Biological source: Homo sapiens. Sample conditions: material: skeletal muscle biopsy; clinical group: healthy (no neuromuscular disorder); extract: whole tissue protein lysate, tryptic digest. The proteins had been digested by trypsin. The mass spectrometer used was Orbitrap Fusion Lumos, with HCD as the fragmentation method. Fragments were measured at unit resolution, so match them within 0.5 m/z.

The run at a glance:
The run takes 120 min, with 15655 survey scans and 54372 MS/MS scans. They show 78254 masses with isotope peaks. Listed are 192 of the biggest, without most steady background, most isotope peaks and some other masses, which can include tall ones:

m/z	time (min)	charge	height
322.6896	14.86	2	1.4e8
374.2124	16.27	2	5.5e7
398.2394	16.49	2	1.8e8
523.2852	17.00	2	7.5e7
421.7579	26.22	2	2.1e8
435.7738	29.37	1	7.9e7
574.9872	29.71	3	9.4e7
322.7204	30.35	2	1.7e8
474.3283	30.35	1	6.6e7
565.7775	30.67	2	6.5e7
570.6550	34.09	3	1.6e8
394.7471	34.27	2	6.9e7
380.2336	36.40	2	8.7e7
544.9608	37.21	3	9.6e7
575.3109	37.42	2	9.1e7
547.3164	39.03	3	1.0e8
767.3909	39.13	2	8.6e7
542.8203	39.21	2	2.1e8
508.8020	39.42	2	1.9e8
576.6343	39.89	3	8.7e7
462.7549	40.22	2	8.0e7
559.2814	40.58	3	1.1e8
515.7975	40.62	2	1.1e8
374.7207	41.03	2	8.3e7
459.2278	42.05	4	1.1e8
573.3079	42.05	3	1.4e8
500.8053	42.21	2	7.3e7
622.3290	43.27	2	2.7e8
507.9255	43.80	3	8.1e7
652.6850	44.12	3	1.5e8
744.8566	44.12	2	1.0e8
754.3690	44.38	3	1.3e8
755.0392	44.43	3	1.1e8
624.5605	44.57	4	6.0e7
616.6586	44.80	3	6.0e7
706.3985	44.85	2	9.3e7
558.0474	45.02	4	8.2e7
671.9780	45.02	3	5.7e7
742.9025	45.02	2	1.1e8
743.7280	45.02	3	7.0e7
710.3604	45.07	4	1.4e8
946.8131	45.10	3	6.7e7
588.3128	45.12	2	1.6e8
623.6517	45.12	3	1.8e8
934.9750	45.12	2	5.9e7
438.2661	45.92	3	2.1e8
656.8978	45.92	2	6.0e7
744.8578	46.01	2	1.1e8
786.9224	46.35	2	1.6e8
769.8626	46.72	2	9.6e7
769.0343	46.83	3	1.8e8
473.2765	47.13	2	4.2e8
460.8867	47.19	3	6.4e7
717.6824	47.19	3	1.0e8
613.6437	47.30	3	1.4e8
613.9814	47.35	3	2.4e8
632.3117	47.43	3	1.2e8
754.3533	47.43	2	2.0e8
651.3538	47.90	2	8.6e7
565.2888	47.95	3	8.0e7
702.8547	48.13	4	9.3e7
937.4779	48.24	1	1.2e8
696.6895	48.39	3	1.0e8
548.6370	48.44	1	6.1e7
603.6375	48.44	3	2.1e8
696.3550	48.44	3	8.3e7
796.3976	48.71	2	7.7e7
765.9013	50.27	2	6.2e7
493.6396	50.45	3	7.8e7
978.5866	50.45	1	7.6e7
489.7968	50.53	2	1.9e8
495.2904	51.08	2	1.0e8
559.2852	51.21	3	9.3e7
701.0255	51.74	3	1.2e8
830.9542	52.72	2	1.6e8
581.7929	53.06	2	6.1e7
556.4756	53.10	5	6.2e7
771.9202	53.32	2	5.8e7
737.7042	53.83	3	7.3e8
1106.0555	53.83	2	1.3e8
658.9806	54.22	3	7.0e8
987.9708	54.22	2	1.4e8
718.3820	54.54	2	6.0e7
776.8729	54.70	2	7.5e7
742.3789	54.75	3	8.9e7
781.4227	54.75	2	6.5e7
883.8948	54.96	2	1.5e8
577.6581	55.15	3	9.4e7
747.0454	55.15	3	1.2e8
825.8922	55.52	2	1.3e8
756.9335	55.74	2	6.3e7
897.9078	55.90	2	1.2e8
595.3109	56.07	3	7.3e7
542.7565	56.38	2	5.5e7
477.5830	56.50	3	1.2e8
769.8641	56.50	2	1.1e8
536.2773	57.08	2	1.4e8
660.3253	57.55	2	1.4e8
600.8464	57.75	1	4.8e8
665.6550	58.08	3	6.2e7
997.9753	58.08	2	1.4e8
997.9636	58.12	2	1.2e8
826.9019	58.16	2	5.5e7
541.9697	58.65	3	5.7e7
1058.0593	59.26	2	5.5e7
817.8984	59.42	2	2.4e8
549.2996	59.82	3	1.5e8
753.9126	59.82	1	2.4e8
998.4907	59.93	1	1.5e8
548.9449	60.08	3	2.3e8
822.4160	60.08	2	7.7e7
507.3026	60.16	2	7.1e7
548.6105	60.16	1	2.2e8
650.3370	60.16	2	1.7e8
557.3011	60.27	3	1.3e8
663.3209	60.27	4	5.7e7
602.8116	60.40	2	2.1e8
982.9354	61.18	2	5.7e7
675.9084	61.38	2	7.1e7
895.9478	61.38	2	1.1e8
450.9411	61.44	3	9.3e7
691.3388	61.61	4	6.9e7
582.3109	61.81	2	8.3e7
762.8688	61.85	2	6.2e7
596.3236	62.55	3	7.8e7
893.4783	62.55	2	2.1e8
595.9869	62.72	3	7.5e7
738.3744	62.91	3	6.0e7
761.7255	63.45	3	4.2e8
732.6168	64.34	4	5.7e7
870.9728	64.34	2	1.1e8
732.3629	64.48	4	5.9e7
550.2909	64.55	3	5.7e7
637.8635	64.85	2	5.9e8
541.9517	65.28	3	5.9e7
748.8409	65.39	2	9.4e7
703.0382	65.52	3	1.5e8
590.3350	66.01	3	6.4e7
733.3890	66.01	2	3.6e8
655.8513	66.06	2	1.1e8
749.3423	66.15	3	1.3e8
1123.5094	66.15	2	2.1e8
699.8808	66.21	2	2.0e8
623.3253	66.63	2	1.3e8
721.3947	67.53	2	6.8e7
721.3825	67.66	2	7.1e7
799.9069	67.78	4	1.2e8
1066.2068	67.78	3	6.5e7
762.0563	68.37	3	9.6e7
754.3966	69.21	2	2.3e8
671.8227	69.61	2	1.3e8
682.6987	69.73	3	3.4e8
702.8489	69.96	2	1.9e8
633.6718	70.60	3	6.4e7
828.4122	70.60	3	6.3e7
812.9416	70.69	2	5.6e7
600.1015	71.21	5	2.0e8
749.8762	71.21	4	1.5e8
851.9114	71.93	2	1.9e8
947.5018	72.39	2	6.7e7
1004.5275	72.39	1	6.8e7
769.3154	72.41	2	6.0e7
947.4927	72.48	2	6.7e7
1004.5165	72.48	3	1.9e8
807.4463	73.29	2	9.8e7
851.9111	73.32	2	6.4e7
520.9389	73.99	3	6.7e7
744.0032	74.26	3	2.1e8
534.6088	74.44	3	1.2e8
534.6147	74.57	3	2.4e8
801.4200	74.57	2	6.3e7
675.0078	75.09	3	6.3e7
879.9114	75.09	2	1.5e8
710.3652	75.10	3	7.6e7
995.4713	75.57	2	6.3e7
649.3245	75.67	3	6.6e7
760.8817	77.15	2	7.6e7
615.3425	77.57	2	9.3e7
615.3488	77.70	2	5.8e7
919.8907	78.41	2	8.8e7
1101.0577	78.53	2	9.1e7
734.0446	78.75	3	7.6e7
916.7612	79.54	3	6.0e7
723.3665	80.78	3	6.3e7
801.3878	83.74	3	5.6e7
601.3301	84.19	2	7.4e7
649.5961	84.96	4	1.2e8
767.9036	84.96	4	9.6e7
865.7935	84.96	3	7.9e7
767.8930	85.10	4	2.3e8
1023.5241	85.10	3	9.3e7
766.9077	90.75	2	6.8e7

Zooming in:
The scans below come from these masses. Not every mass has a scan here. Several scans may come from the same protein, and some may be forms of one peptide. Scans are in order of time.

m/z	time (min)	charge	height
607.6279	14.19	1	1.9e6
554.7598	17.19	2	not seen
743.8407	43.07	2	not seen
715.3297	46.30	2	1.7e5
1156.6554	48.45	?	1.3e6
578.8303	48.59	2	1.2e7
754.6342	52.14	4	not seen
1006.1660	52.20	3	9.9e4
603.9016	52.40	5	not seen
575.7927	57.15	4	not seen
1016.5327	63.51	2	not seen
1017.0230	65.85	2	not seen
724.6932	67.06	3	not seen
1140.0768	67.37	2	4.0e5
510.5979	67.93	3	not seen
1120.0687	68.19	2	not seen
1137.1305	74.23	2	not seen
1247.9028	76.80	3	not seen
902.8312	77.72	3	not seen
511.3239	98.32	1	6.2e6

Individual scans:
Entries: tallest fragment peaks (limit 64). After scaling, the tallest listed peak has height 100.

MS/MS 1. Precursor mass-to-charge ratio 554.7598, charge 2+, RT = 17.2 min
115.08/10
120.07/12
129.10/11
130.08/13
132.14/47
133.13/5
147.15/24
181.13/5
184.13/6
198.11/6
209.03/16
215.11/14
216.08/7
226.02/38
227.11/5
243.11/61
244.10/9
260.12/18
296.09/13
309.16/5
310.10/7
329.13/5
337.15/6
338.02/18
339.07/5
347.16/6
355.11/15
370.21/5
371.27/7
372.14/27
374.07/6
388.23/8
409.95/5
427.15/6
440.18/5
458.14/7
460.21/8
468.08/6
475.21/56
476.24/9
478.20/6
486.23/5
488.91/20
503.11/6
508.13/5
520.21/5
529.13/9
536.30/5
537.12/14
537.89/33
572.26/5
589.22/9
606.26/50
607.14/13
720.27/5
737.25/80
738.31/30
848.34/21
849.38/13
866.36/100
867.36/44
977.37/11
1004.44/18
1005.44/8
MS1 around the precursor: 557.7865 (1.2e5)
Fragment assignments: 147.15 = y1; 260.12 = y2; 388.23 = y3; 475.21 = y4; 606.26 = y5; 737.25 = y6; 866.36 = y7; 243.11 = b2; 372.14 = b3; 503.11 = b4; 129.10 = y1-H2O; 130.08 = y1-NH3; 370.21 = y3-H2O; 371.27 = y3-NH3; 458.14 = y4-NH3; 589.22 = y5-NH3; 720.27 = y6-NH3; 848.34 = y7-H2O; 977.37 = y8-NH3; 488.91 = y8-H2O++; 226.02 = b2-NH3; 355.11 = b3-NH3; 486.23 = b4-NH3; 215.11 = a2; 476.24 = y4 iso1; 607.14 = y5 iso1; 738.31 = y6 iso1; 867.36 = y7 iso1
Rank 1: NQEMMSQIK
Conf.: high
Protein: Nebulin (NEB, P20929)

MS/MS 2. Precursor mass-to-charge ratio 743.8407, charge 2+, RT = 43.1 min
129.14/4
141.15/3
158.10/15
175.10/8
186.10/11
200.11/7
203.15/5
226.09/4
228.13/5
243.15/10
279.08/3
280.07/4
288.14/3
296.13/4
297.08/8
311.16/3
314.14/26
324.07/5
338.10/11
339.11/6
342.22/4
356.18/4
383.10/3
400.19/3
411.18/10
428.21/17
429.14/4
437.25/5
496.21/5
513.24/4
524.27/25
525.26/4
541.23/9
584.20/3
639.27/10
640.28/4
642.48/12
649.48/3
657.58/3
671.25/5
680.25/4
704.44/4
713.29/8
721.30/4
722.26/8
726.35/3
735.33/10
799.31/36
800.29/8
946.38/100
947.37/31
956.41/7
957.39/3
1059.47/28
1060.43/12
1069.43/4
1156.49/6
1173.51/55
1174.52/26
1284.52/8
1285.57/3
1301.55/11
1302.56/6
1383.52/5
Fragment assignments: 175.10 = y1; 338.10 = y2; 437.25 = y3; 524.27 = y4; 639.27 = y5; 799.31 = y6; 946.38 = y7; 1059.47 = y8; 1173.51 = y9; 1301.55 = y10; 186.10 = b2; 314.14 = b3; 428.21 = b4; 541.23 = b5; 1156.49 = y9-NH3; 642.48 = y10-H2O++; 296.13 = b3-H2O; 297.08 = b3-NH3; 411.18 = b4-NH3; 671.25 = b6-NH3; 513.24 = a5; 158.10 = a2 or y1-NH3; 1284.52 = y10-NH3 or a11; 429.14 = b4 iso1; 525.26 = y4 iso1; 640.28 = y5 iso1; 800.29 = y6 iso1; 947.37 = y7 iso1; 1060.43 = y8 iso1; 1174.52 = y9 iso1; 1302.56 = y10 iso1
Rank 1: NAQNIFC(+57.02)DSVYR
Conf.: high
Protein: Nebulin (NEB, P20929)

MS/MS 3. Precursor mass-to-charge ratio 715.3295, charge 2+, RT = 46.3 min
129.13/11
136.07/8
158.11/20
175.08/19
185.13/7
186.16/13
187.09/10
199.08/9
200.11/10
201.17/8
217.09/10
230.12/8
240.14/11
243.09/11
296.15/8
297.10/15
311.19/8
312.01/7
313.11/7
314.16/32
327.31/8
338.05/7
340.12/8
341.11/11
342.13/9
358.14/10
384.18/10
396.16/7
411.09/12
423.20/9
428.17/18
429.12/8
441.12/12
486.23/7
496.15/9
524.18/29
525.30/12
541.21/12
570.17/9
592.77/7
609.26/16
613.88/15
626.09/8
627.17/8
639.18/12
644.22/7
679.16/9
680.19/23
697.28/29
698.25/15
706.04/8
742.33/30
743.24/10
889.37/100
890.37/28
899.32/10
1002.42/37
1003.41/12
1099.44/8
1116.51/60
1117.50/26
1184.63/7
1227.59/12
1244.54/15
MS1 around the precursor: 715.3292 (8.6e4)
Compared with scan 2, the neutral mass is about 57.02 Da lighter. Recurring here: scan 2's b2, b3, b4, b5, y1, y2 and y5. Moved by the same mass: that scan's y6 to 742.33, y7 to 889.37, y8 to 1002.42, y9 to 1116.51, y10 to 1244.54.
Fragment assignments: 175.08 = y1; 338.05 = y2; 639.18 = y5; 742.33 = y6; 889.37 = y7; 1002.42 = y8; 1116.51 = y9; 1244.54 = y10; 186.16 = b2; 314.16 = b3; 428.17 = b4; 541.21 = b5; 1099.44 = y9-NH3; 296.15 = b3-H2O; 297.10 = b3-NH3; 411.09 = b4-NH3; 158.11 = a2 or y1-NH3; 524.18 = b5-NH3 or y4; 136.07 = Y immonium; 743.24 = y6 iso1; 890.37 = y7 iso1; 1003.41 = y8 iso1; 1117.50 = y9 iso1
Rank 1: NAQNIFCDSVYR
Conf.: high
Protein: Nebulin (NEB, P20929)

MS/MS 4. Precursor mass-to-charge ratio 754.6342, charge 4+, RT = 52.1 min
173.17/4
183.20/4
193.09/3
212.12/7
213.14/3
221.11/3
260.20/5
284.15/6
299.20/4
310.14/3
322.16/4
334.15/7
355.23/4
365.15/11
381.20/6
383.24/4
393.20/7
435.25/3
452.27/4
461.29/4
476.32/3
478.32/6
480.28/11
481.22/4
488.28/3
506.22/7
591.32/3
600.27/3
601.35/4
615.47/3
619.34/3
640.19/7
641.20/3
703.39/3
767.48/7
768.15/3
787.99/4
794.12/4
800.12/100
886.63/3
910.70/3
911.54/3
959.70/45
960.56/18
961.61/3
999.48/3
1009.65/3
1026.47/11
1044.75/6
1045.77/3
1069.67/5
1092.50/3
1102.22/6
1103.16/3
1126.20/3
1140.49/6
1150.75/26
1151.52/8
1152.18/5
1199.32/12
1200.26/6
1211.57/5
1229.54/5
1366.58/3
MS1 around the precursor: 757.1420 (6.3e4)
Fragment assignments: 260.20 = y2; 476.32 = y4; 703.39 = y6; 1092.50 = y9; 1229.54 = y10; 1366.58 = y11; 787.99 = y13++; 959.70 = y16++; 1044.75 = y18++; 1102.22 = y19++; 1150.75 = y20++; 1199.32 = y21++; 800.12 = y21+++; 173.17 = b2; 393.20 = b4; 506.22 = b5; 619.34 = b6; 999.48 = b10; 1211.57 = y10-H2O; 212.12 = b3-H2O; 488.28 = b5-H2O; 601.35 = b6-H2O; 365.15 = a4
Rank 1: ATGYILPPDAVPFVHAHHC(+57.02)NDVQSELK
Conf.: fairly high
Protein: Nebulin (NEB, P20929)

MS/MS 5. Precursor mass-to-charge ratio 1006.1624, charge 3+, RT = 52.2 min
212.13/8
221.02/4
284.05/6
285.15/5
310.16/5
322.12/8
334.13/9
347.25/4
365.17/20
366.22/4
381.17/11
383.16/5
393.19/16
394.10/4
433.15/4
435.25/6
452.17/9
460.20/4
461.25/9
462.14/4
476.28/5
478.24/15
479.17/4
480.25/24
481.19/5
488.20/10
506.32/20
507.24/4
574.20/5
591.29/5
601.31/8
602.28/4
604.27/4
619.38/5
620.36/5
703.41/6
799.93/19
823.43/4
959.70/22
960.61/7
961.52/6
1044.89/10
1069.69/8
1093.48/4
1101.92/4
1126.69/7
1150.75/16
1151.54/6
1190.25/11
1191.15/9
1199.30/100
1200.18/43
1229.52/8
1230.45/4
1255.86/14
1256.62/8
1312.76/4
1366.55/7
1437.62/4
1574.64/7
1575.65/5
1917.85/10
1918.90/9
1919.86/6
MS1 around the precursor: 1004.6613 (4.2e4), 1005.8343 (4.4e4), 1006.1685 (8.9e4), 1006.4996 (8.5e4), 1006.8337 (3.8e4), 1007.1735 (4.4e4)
Fragment assignments: 476.28 = y4; 604.27 = y5; 703.41 = y6; 1229.52 = y10; 1366.55 = y11; 1437.62 = y12; 1574.64 = y13; 1917.85 = y16; 959.70 = y16++; 1044.89 = y18++; 1101.92 = y19++; 1150.75 = y20++; 1199.30 = y21++; 799.93 = y21+++; 1255.86 = y22++; 393.19 = b4; 506.32 = b5; 619.38 = b6; 1190.25 = y21-H2O++; 212.13 = b3-H2O; 488.20 = b5-H2O; 601.31 = b6-H2O; 365.17 = a4; 478.24 = a5; 591.29 = a6; 394.10 = b4 iso1; 507.24 = b5 iso1; 602.28 = b6-H2O iso1; 1230.45 = y10 iso1; 1575.65 = y13 iso1; 1918.90 = y16 iso1
Rank 1: ATGYILPPDAVPFVHAHHC(+57.02)NDVQSELK with an M+1 precursor
Conf.: medium
Protein: Nebulin (NEB, P20929), if the peptide is right

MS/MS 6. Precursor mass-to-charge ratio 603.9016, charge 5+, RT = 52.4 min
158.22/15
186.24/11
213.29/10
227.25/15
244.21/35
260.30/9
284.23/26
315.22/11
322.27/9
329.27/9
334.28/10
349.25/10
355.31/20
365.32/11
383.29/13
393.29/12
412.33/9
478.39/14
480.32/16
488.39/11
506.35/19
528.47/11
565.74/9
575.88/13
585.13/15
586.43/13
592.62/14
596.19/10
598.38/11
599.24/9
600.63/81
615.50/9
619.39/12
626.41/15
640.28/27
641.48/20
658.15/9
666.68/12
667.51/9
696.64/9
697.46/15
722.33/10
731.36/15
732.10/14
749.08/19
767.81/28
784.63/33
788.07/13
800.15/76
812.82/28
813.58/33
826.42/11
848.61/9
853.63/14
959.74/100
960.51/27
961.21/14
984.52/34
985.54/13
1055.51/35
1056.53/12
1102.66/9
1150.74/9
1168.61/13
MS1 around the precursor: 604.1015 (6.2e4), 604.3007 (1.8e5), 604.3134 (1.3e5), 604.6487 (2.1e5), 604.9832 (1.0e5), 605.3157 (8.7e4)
The same neutral mass as scan 4, in a different charge state and at about the same time. Recurring here: scan 4's b4, b5, b6, y2, y13++, y16++, y20++ and y21+++.
Fragment assignments: 260.30 = y2; 615.50 = y10++; 788.07 = y13++; 959.74 = y16++; 640.28 = y16+++; 1150.74 = y20++; 800.15 = y21+++; 393.29 = b4; 506.35 = b5; 619.39 = b6; 813.58 = b8; 600.63 = p-H2O^5
Rank 1: ATGYILPPDAVPFVHAHHC(+57.02)NDVQSELK
Conf.: fairly high
Protein: Nebulin (NEB, P20929)

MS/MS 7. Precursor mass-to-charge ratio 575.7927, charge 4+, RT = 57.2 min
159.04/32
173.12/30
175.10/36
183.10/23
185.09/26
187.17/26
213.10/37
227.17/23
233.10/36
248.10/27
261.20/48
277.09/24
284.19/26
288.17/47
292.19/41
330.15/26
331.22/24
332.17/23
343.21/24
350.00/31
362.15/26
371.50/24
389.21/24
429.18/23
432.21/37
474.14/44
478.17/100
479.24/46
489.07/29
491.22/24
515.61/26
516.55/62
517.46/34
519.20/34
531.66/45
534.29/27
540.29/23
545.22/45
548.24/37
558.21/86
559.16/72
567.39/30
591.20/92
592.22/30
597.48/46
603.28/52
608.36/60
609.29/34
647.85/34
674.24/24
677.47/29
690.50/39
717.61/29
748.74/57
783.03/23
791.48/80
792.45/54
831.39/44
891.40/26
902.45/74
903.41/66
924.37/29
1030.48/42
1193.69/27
Fragment assignments: 175.10 = y1; 288.17 = y2; 474.14 = y3; 603.28 = y4; 831.39 = y6; 902.45 = y7; 1030.48 = y8; 1193.69 = y9; 597.48 = y9++; 690.50 = y11++; 791.48 = y13++; 608.36 = y15+++; 478.17 = b4; 591.20 = b5; 183.10 = b2-NH3; 159.04 = W immonium; 592.22 = b5 iso1
Rank 1: KAYDLQSDSVYKADLEWLR
Conf.: high
Protein: Nebulin (NEB, P20929)

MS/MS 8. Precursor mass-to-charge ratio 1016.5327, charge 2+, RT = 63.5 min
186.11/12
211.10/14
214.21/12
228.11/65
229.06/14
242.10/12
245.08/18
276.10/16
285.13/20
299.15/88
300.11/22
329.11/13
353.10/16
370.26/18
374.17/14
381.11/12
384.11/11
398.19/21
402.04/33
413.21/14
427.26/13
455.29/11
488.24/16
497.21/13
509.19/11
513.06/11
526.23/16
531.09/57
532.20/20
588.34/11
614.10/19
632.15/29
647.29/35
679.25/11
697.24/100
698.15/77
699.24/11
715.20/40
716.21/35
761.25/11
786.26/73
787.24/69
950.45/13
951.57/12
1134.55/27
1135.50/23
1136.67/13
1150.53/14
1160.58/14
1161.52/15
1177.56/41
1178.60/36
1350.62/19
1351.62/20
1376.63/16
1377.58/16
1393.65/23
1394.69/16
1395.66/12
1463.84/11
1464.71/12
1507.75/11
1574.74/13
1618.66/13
Fragment assignments: 276.10 = y2; 1177.56 = y9; 1393.65 = y11; 697.24 = y11++; 228.11 = b2; 299.15 = b3; 398.19 = b4; 526.23 = b5; 950.45 = y7-NH3; 1160.58 = y9-NH3; 1376.63 = y11-NH3; 211.10 = b2-NH3; 381.11 = b4-NH3; 509.19 = b5-NH3; 370.26 = a4; 1178.60 = y9 iso1; 1377.58 = y11-NH3 iso1; 1394.69 = y11 iso1
Rank 1: INAVQISEPLYRDAWEK
Conf.: high
Protein: Nebulin (NEB, P20929)

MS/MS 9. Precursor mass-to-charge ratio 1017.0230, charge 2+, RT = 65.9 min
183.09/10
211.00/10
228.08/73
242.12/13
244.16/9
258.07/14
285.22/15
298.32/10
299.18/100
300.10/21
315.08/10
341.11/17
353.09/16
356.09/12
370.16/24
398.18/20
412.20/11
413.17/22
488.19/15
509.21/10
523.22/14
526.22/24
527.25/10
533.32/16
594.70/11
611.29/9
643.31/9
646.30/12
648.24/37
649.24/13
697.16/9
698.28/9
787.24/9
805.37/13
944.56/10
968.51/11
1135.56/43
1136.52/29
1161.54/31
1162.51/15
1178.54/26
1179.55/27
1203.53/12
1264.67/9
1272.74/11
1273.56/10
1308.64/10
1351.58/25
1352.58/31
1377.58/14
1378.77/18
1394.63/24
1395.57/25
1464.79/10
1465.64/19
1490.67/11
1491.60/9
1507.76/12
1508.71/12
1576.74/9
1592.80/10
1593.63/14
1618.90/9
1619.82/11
Compared with scan 8, the neutral mass is about 0.98 Da heavier. Shared peaks include that scan's b2, b3, b4 and b5.
Fragment assignments: 533.32 = y4; 648.24 = y5; 805.37 = y6; 968.51 = y7; 1178.54 = y9; 1394.63 = y11; 1507.76 = y12; 228.08 = b2; 299.18 = b3; 398.18 = b4; 526.22 = b5; 258.07 = y2-H2O; 1161.54 = y9-NH3; 1377.58 = y11-NH3; 1490.67 = y12-NH3; 211.00 = b2-NH3; 509.21 = b5-NH3; 370.16 = a4; 611.29 = a6; 527.25 = b5 iso1; 649.24 = y5 iso1; 1162.51 = y9-NH3 iso1; 1395.57 = y11 iso1; 1491.60 = y12-NH3 iso1; 1508.71 = y12 iso1
Rank 1: INAVQISEPLYR(+0.98)DAWEK
Conf.: fairly high
Protein: Nebulin (NEB, P20929)

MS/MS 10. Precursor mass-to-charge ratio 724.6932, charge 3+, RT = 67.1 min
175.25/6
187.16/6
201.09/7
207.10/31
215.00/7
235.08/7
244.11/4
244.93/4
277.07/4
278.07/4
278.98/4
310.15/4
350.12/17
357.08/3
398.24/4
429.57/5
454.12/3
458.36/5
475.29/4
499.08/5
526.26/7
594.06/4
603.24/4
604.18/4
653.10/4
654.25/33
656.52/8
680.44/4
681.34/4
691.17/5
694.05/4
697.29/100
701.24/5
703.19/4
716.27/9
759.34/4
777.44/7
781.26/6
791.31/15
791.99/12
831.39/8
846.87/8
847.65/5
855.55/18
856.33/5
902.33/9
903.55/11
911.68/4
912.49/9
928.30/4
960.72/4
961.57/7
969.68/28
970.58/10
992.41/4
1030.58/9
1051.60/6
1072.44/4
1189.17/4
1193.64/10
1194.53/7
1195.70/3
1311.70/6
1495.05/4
Relative to scan 7, the neutral mass is about 128.08 Da lighter. Shared peaks include that scan's y4, y6, y7, y8, y9 and y13++. Moved by the same mass: scan 7's b4 to 350.12 (b3 here).
Fragment assignments: 603.24 = y4; 716.27 = y5; 831.39 = y6; 902.33 = y7; 1030.58 = y8; 1193.64 = y9; 791.31 = y13++; 855.55 = y14++; 969.68 = y16++; 235.08 = b2; 350.12 = b3; 681.34 = y11-H2O++; 207.10 = a2; 846.87 = y14-NH3++ or y14-H2O++; 1194.53 = y9 iso1
Rank 1: AYDLQSDSVYKADLEWLR
Conf.: high
Protein: Nebulin (NEB, P20929)

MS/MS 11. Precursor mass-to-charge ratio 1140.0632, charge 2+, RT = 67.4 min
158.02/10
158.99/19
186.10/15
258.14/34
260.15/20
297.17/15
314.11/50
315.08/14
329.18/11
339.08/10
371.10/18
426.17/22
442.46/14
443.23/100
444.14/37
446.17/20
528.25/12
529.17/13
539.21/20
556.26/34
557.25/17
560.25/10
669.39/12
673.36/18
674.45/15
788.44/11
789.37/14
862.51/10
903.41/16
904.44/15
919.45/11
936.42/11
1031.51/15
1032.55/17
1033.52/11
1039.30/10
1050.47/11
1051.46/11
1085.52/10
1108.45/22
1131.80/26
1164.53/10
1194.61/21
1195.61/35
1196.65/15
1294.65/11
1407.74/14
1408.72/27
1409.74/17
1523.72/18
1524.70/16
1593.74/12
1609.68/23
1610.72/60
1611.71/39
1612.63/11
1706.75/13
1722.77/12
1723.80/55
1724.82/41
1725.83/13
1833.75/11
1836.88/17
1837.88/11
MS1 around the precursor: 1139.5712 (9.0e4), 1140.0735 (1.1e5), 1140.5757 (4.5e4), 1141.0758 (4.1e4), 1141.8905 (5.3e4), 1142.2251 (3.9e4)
Fragment assignments: 260.15 = y2; 446.17 = y3; 560.25 = y4; 673.36 = y5; 788.44 = y6; 903.41 = y7; 1031.51 = y8; 1194.61 = y9; 1408.72 = y11; 1523.72 = y12; 1610.72 = y13; 1723.80 = y14; 862.51 = y14++; 1836.88 = y15; 919.45 = y15++; 186.10 = b2; 314.11 = b3; 443.23 = b4; 556.26 = b5; 669.39 = b6; 1085.52 = b10; 1833.75 = b16; 1593.74 = y13-NH3; 1706.75 = y14-NH3; 297.17 = b3-NH3; 426.17 = b4-NH3; 539.21 = b5-NH3; 158.02 = a2; 528.25 = a5; 158.99 = W immonium; 444.14 = b4 iso1; 1409.74 = y11 iso1; 1524.70 = y12 iso1; 1611.71 = y13 iso1; 1724.82 = y14 iso1; 1837.88 = y15 iso1
Rank 1: NAQEILSDN(+0.98)VYKDDLNWLK
Conf.: low
Not ruled out: NAQEILSDNVYKDDLN(+0.98)WLK - very low
Positional isomers that this scan does not fully resolve.
Protein: Nebulin (NEB, P20929), if the peptide is right

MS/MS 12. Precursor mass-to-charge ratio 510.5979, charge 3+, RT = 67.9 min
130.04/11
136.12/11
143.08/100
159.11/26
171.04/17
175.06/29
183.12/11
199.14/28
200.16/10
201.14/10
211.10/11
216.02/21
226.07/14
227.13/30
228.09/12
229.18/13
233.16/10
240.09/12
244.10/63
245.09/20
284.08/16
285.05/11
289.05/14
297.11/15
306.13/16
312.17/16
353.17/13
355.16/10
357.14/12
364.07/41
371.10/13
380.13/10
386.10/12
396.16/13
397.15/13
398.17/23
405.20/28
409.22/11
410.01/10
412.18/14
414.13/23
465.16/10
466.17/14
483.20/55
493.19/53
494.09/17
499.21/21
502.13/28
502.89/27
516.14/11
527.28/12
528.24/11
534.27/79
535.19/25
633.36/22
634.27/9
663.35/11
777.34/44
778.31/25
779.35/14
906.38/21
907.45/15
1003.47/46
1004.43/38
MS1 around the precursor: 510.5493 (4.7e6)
Fragment assignments: 175.06 = y1; 306.13 = y2; 405.20 = y3; 534.27 = y4; 633.36 = y5; 777.34 = y7; 906.38 = y8; 1003.47 = y9; 502.13 = y9++; 171.04 = b2; 414.13 = b4; 527.28 = b5; 289.05 = y2-NH3; 493.19 = y9-H2O++; 396.16 = b4-H2O; 143.08 = a2; 499.21 = b10++ or a5; 159.11 = W immonium; 535.19 = y4 iso1; 634.27 = y5 iso1; 778.31 = y7 iso1; 907.45 = y8 iso1
Rank 1: GIGWLPEGSVEVMR
Conf.: high
Protein: Nebulin (NEB, P20929)

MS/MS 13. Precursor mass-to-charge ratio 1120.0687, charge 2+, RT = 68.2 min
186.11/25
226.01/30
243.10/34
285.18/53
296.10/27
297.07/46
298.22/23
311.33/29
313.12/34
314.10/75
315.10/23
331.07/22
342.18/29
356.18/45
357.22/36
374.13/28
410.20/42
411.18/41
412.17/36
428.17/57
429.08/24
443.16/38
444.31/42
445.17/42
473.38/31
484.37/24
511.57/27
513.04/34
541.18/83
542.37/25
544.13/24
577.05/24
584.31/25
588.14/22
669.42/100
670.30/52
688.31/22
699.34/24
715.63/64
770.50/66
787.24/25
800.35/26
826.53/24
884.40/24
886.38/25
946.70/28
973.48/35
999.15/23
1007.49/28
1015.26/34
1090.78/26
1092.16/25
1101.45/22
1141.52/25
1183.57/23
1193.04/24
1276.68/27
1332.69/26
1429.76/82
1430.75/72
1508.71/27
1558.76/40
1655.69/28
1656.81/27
Compared with scan 2, the neutral mass is about 752.46 Da heavier. The peaks in common include scan 2's b2, b3, b4 and b5. Shifted by that mass: scan 2's y2 to 1090.78 (y9 here), y4 to 1276.68 (y11 here).
Fragment assignments: 374.13 = y3; 473.38 = y4; 669.42 = y6; 770.50 = y7; 1090.78 = y9; 1276.68 = y11; 186.11 = b2; 314.10 = b3; 428.17 = b4; 541.18 = b5; 688.31 = b6; 356.18 = y3-H2O; 296.10 = b3-H2O; 297.07 = b3-NH3; 410.20 = b4-H2O; 542.37 = b5 iso1; 670.30 = y6 iso1
Rank 1: NAQNIFC(+57.02)DSVYR(+0.98)TPVVNLK
Conf.: fairly high
Protein: Nebulin (NEB, P20929)

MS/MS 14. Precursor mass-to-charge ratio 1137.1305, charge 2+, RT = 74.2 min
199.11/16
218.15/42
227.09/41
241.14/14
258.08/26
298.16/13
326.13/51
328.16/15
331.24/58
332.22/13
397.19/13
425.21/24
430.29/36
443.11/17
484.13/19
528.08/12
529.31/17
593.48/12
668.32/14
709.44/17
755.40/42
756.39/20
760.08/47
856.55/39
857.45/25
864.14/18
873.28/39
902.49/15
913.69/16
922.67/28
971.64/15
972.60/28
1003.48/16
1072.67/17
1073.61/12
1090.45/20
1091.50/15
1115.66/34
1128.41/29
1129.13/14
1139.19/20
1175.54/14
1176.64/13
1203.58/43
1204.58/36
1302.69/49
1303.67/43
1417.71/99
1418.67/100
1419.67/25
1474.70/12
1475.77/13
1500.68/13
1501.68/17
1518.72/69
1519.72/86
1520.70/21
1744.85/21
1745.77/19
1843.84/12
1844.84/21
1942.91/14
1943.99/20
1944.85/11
Fragment assignments: 218.15 = y2; 331.24 = y3; 430.29 = y4; 529.31 = y5; 856.55 = y8; 971.64 = y9; 258.08 = b2; 484.13 = b4; 668.32 = b6; 902.49 = b8; 1003.48 = b9; 1090.45 = b10; 1203.58 = b11; 1302.69 = b12; 1417.71 = b13; 709.44 = b13++; 1744.85 = b16; 1843.84 = b17; 922.67 = b17++; 1942.91 = b18; 241.14 = b2-NH3; 1500.68 = b14-H2O; 755.40 = b7 or y7; 760.08 = y14++ or b14++; 1518.72 = b14 or y14; 1128.41 = p-H2O++; 857.45 = y8 iso1; 1091.50 = b10 iso1; 1204.58 = b11 iso1; 1303.67 = b12 iso1; 1418.67 = b13 iso1; 1745.77 = b16 iso1; 1943.99 = b18 iso1
Rank 1: TRPEALSFTSIVDTPEVVLAK
Conf.: fairly high
Protein: Nebulin (NEB, P20929)

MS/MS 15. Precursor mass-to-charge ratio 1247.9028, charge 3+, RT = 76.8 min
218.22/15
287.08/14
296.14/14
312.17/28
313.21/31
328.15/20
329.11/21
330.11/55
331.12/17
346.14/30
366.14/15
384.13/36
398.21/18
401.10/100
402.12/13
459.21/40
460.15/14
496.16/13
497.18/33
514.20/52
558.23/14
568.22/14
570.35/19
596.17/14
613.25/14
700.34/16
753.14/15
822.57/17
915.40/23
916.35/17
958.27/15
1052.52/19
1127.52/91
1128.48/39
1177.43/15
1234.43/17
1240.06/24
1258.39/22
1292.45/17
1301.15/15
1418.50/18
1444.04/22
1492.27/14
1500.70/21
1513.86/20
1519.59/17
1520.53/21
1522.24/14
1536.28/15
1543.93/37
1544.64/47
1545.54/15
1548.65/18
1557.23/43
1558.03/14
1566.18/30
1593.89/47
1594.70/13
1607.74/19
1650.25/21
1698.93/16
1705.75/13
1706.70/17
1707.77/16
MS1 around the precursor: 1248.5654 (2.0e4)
Fragment assignments: 218.22 = y2; 346.14 = y3; 459.21 = y4; 558.23 = y5; 915.40 = y8; 1127.52 = y10; 1258.39 = y11; 1418.50 = y12; 1519.59 = y13; 1705.75 = y14; 1706.70 = y28++; 330.11 = b3; 401.10 = b4; 514.20 = b5; 613.25 = b6; 700.34 = b7; 1698.93 = b28++; 328.15 = y3-H2O; 329.11 = y3-NH3; 384.13 = b4-NH3; 496.16 = b5-H2O; 497.18 = b5-NH3; 596.17 = b6-NH3; 402.12 = b4 iso1; 460.15 = y4 iso1; 1128.48 = y10 iso1
Rank 1: NSQALVSDMDYR(+0.98)NYLHQWTC(+57.02)MPDQNDVIQAK
Conf.: low
Not ruled out: NSQALVSDMDYRNYLHQWTC(+57.02)MPDQNDVIQAK with an M+1 precursor - low
Protein: Nebulin (NEB, P20929)

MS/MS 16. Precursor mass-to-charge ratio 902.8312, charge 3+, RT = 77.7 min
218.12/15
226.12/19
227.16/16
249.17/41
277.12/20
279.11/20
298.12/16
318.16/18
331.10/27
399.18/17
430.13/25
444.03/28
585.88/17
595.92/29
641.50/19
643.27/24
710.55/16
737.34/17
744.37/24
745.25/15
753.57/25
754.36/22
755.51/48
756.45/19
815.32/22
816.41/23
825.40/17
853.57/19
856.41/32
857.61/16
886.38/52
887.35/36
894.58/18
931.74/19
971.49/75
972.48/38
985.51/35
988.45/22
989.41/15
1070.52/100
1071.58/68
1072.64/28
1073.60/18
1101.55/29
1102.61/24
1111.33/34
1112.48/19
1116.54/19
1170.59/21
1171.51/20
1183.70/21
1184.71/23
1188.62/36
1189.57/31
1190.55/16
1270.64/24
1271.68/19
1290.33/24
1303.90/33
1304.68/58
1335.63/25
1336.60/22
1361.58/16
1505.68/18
Compared with scan 14, this peptide measures about 433.23 Da heavier. Recurring here: scan 14's y2, y3, y4, y8 and y9. Shifted by that mass: that scan's b6 to 1101.55 (b9 here), b8 to 1335.63 (b11 here).
Fragment assignments: 218.12 = y2; 331.10 = y3; 430.13 = y4; 755.51 = y7; 856.41 = y8; 971.49 = y9; 1070.52 = y10; 1183.70 = y11; 1270.64 = y12; 277.12 = b2; 988.45 = b8; 1101.55 = b9; 1335.63 = b11; 737.34 = y7-H2O; 886.38 = y17-H2O++; 1170.59 = b10-H2O; 1505.68 = b13-H2O; 249.17 = a2; 1188.62 = b10 or b21++; 756.45 = y7 iso1; 857.61 = y8 iso1; 972.48 = y9 iso1; 989.41 = b8 iso1; 1071.58 = y10 iso1; 1102.61 = b9 iso1; 1271.68 = y12 iso1; 1336.60 = b11 iso1
Rank 1: LYR(+0.98)TRPEALSFTSIVDTPEVVLAK
Conf.: low
Not ruled out: LYRTR(+0.98)PEALSFTSIVDTPEVVLAK - very low
Positional isomers that this scan does not fully resolve.
Protein: Nebulin (NEB, P20929)

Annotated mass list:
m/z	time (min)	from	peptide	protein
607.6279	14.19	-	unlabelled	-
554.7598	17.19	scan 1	NQEMMSQIK	NEB
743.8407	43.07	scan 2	NAQNIFC(+57.02)DSVYR	NEB
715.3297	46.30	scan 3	NAQNIFCDSVYR	NEB
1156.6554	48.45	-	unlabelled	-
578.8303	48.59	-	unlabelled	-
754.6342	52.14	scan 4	ATGYILPPDAVPFVHAHHC(+57.02)NDVQSELK	NEB
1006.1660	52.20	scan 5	ATGYILPPDAVPFVHAHHC(+57.02)NDVQSELK with an M+1 precursor (uncertain)	NEB, if the peptide is right
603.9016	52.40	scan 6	ATGYILPPDAVPFVHAHHC(+57.02)NDVQSELK	NEB
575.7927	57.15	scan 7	KAYDLQSDSVYKADLEWLR	NEB
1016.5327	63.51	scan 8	INAVQISEPLYRDAWEK	NEB
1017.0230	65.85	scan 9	INAVQISEPLYR(+0.98)DAWEK	NEB
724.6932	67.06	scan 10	AYDLQSDSVYKADLEWLR	NEB
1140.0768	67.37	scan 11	NAQEILSDN(+0.98)VYKDDLNWLK (only a guess)	NEB, if the peptide is right
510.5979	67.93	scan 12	GIGWLPEGSVEVMR	NEB
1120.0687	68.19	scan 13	NAQNIFC(+57.02)DSVYR(+0.98)TPVVNLK	NEB
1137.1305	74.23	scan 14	TRPEALSFTSIVDTPEVVLAK	NEB
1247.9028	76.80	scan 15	NSQALVSDMDYR(+0.98)NYLHQWTC(+57.02)MPDQNDVIQAK (modification uncertain)	NEB
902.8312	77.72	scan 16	LYR(+0.98)TRPEALSFTSIVDTPEVVLAK (site uncertain)	NEB
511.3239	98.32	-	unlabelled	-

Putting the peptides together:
- Scans 1, 2, 3, 4, 6, 7, 8, 9, 10, 12, 13, 14, 15 and 16: 11 peptides of Nebulin (NEB, P20929). These scans cover residues 4103-4121, 4147-4170, 4365-4378, 4414-4430, 5596-5614, 5772-5802, 5924-5950 and 6081-6089 of its 8525 residues. Scans 5 and 11 may belong here too.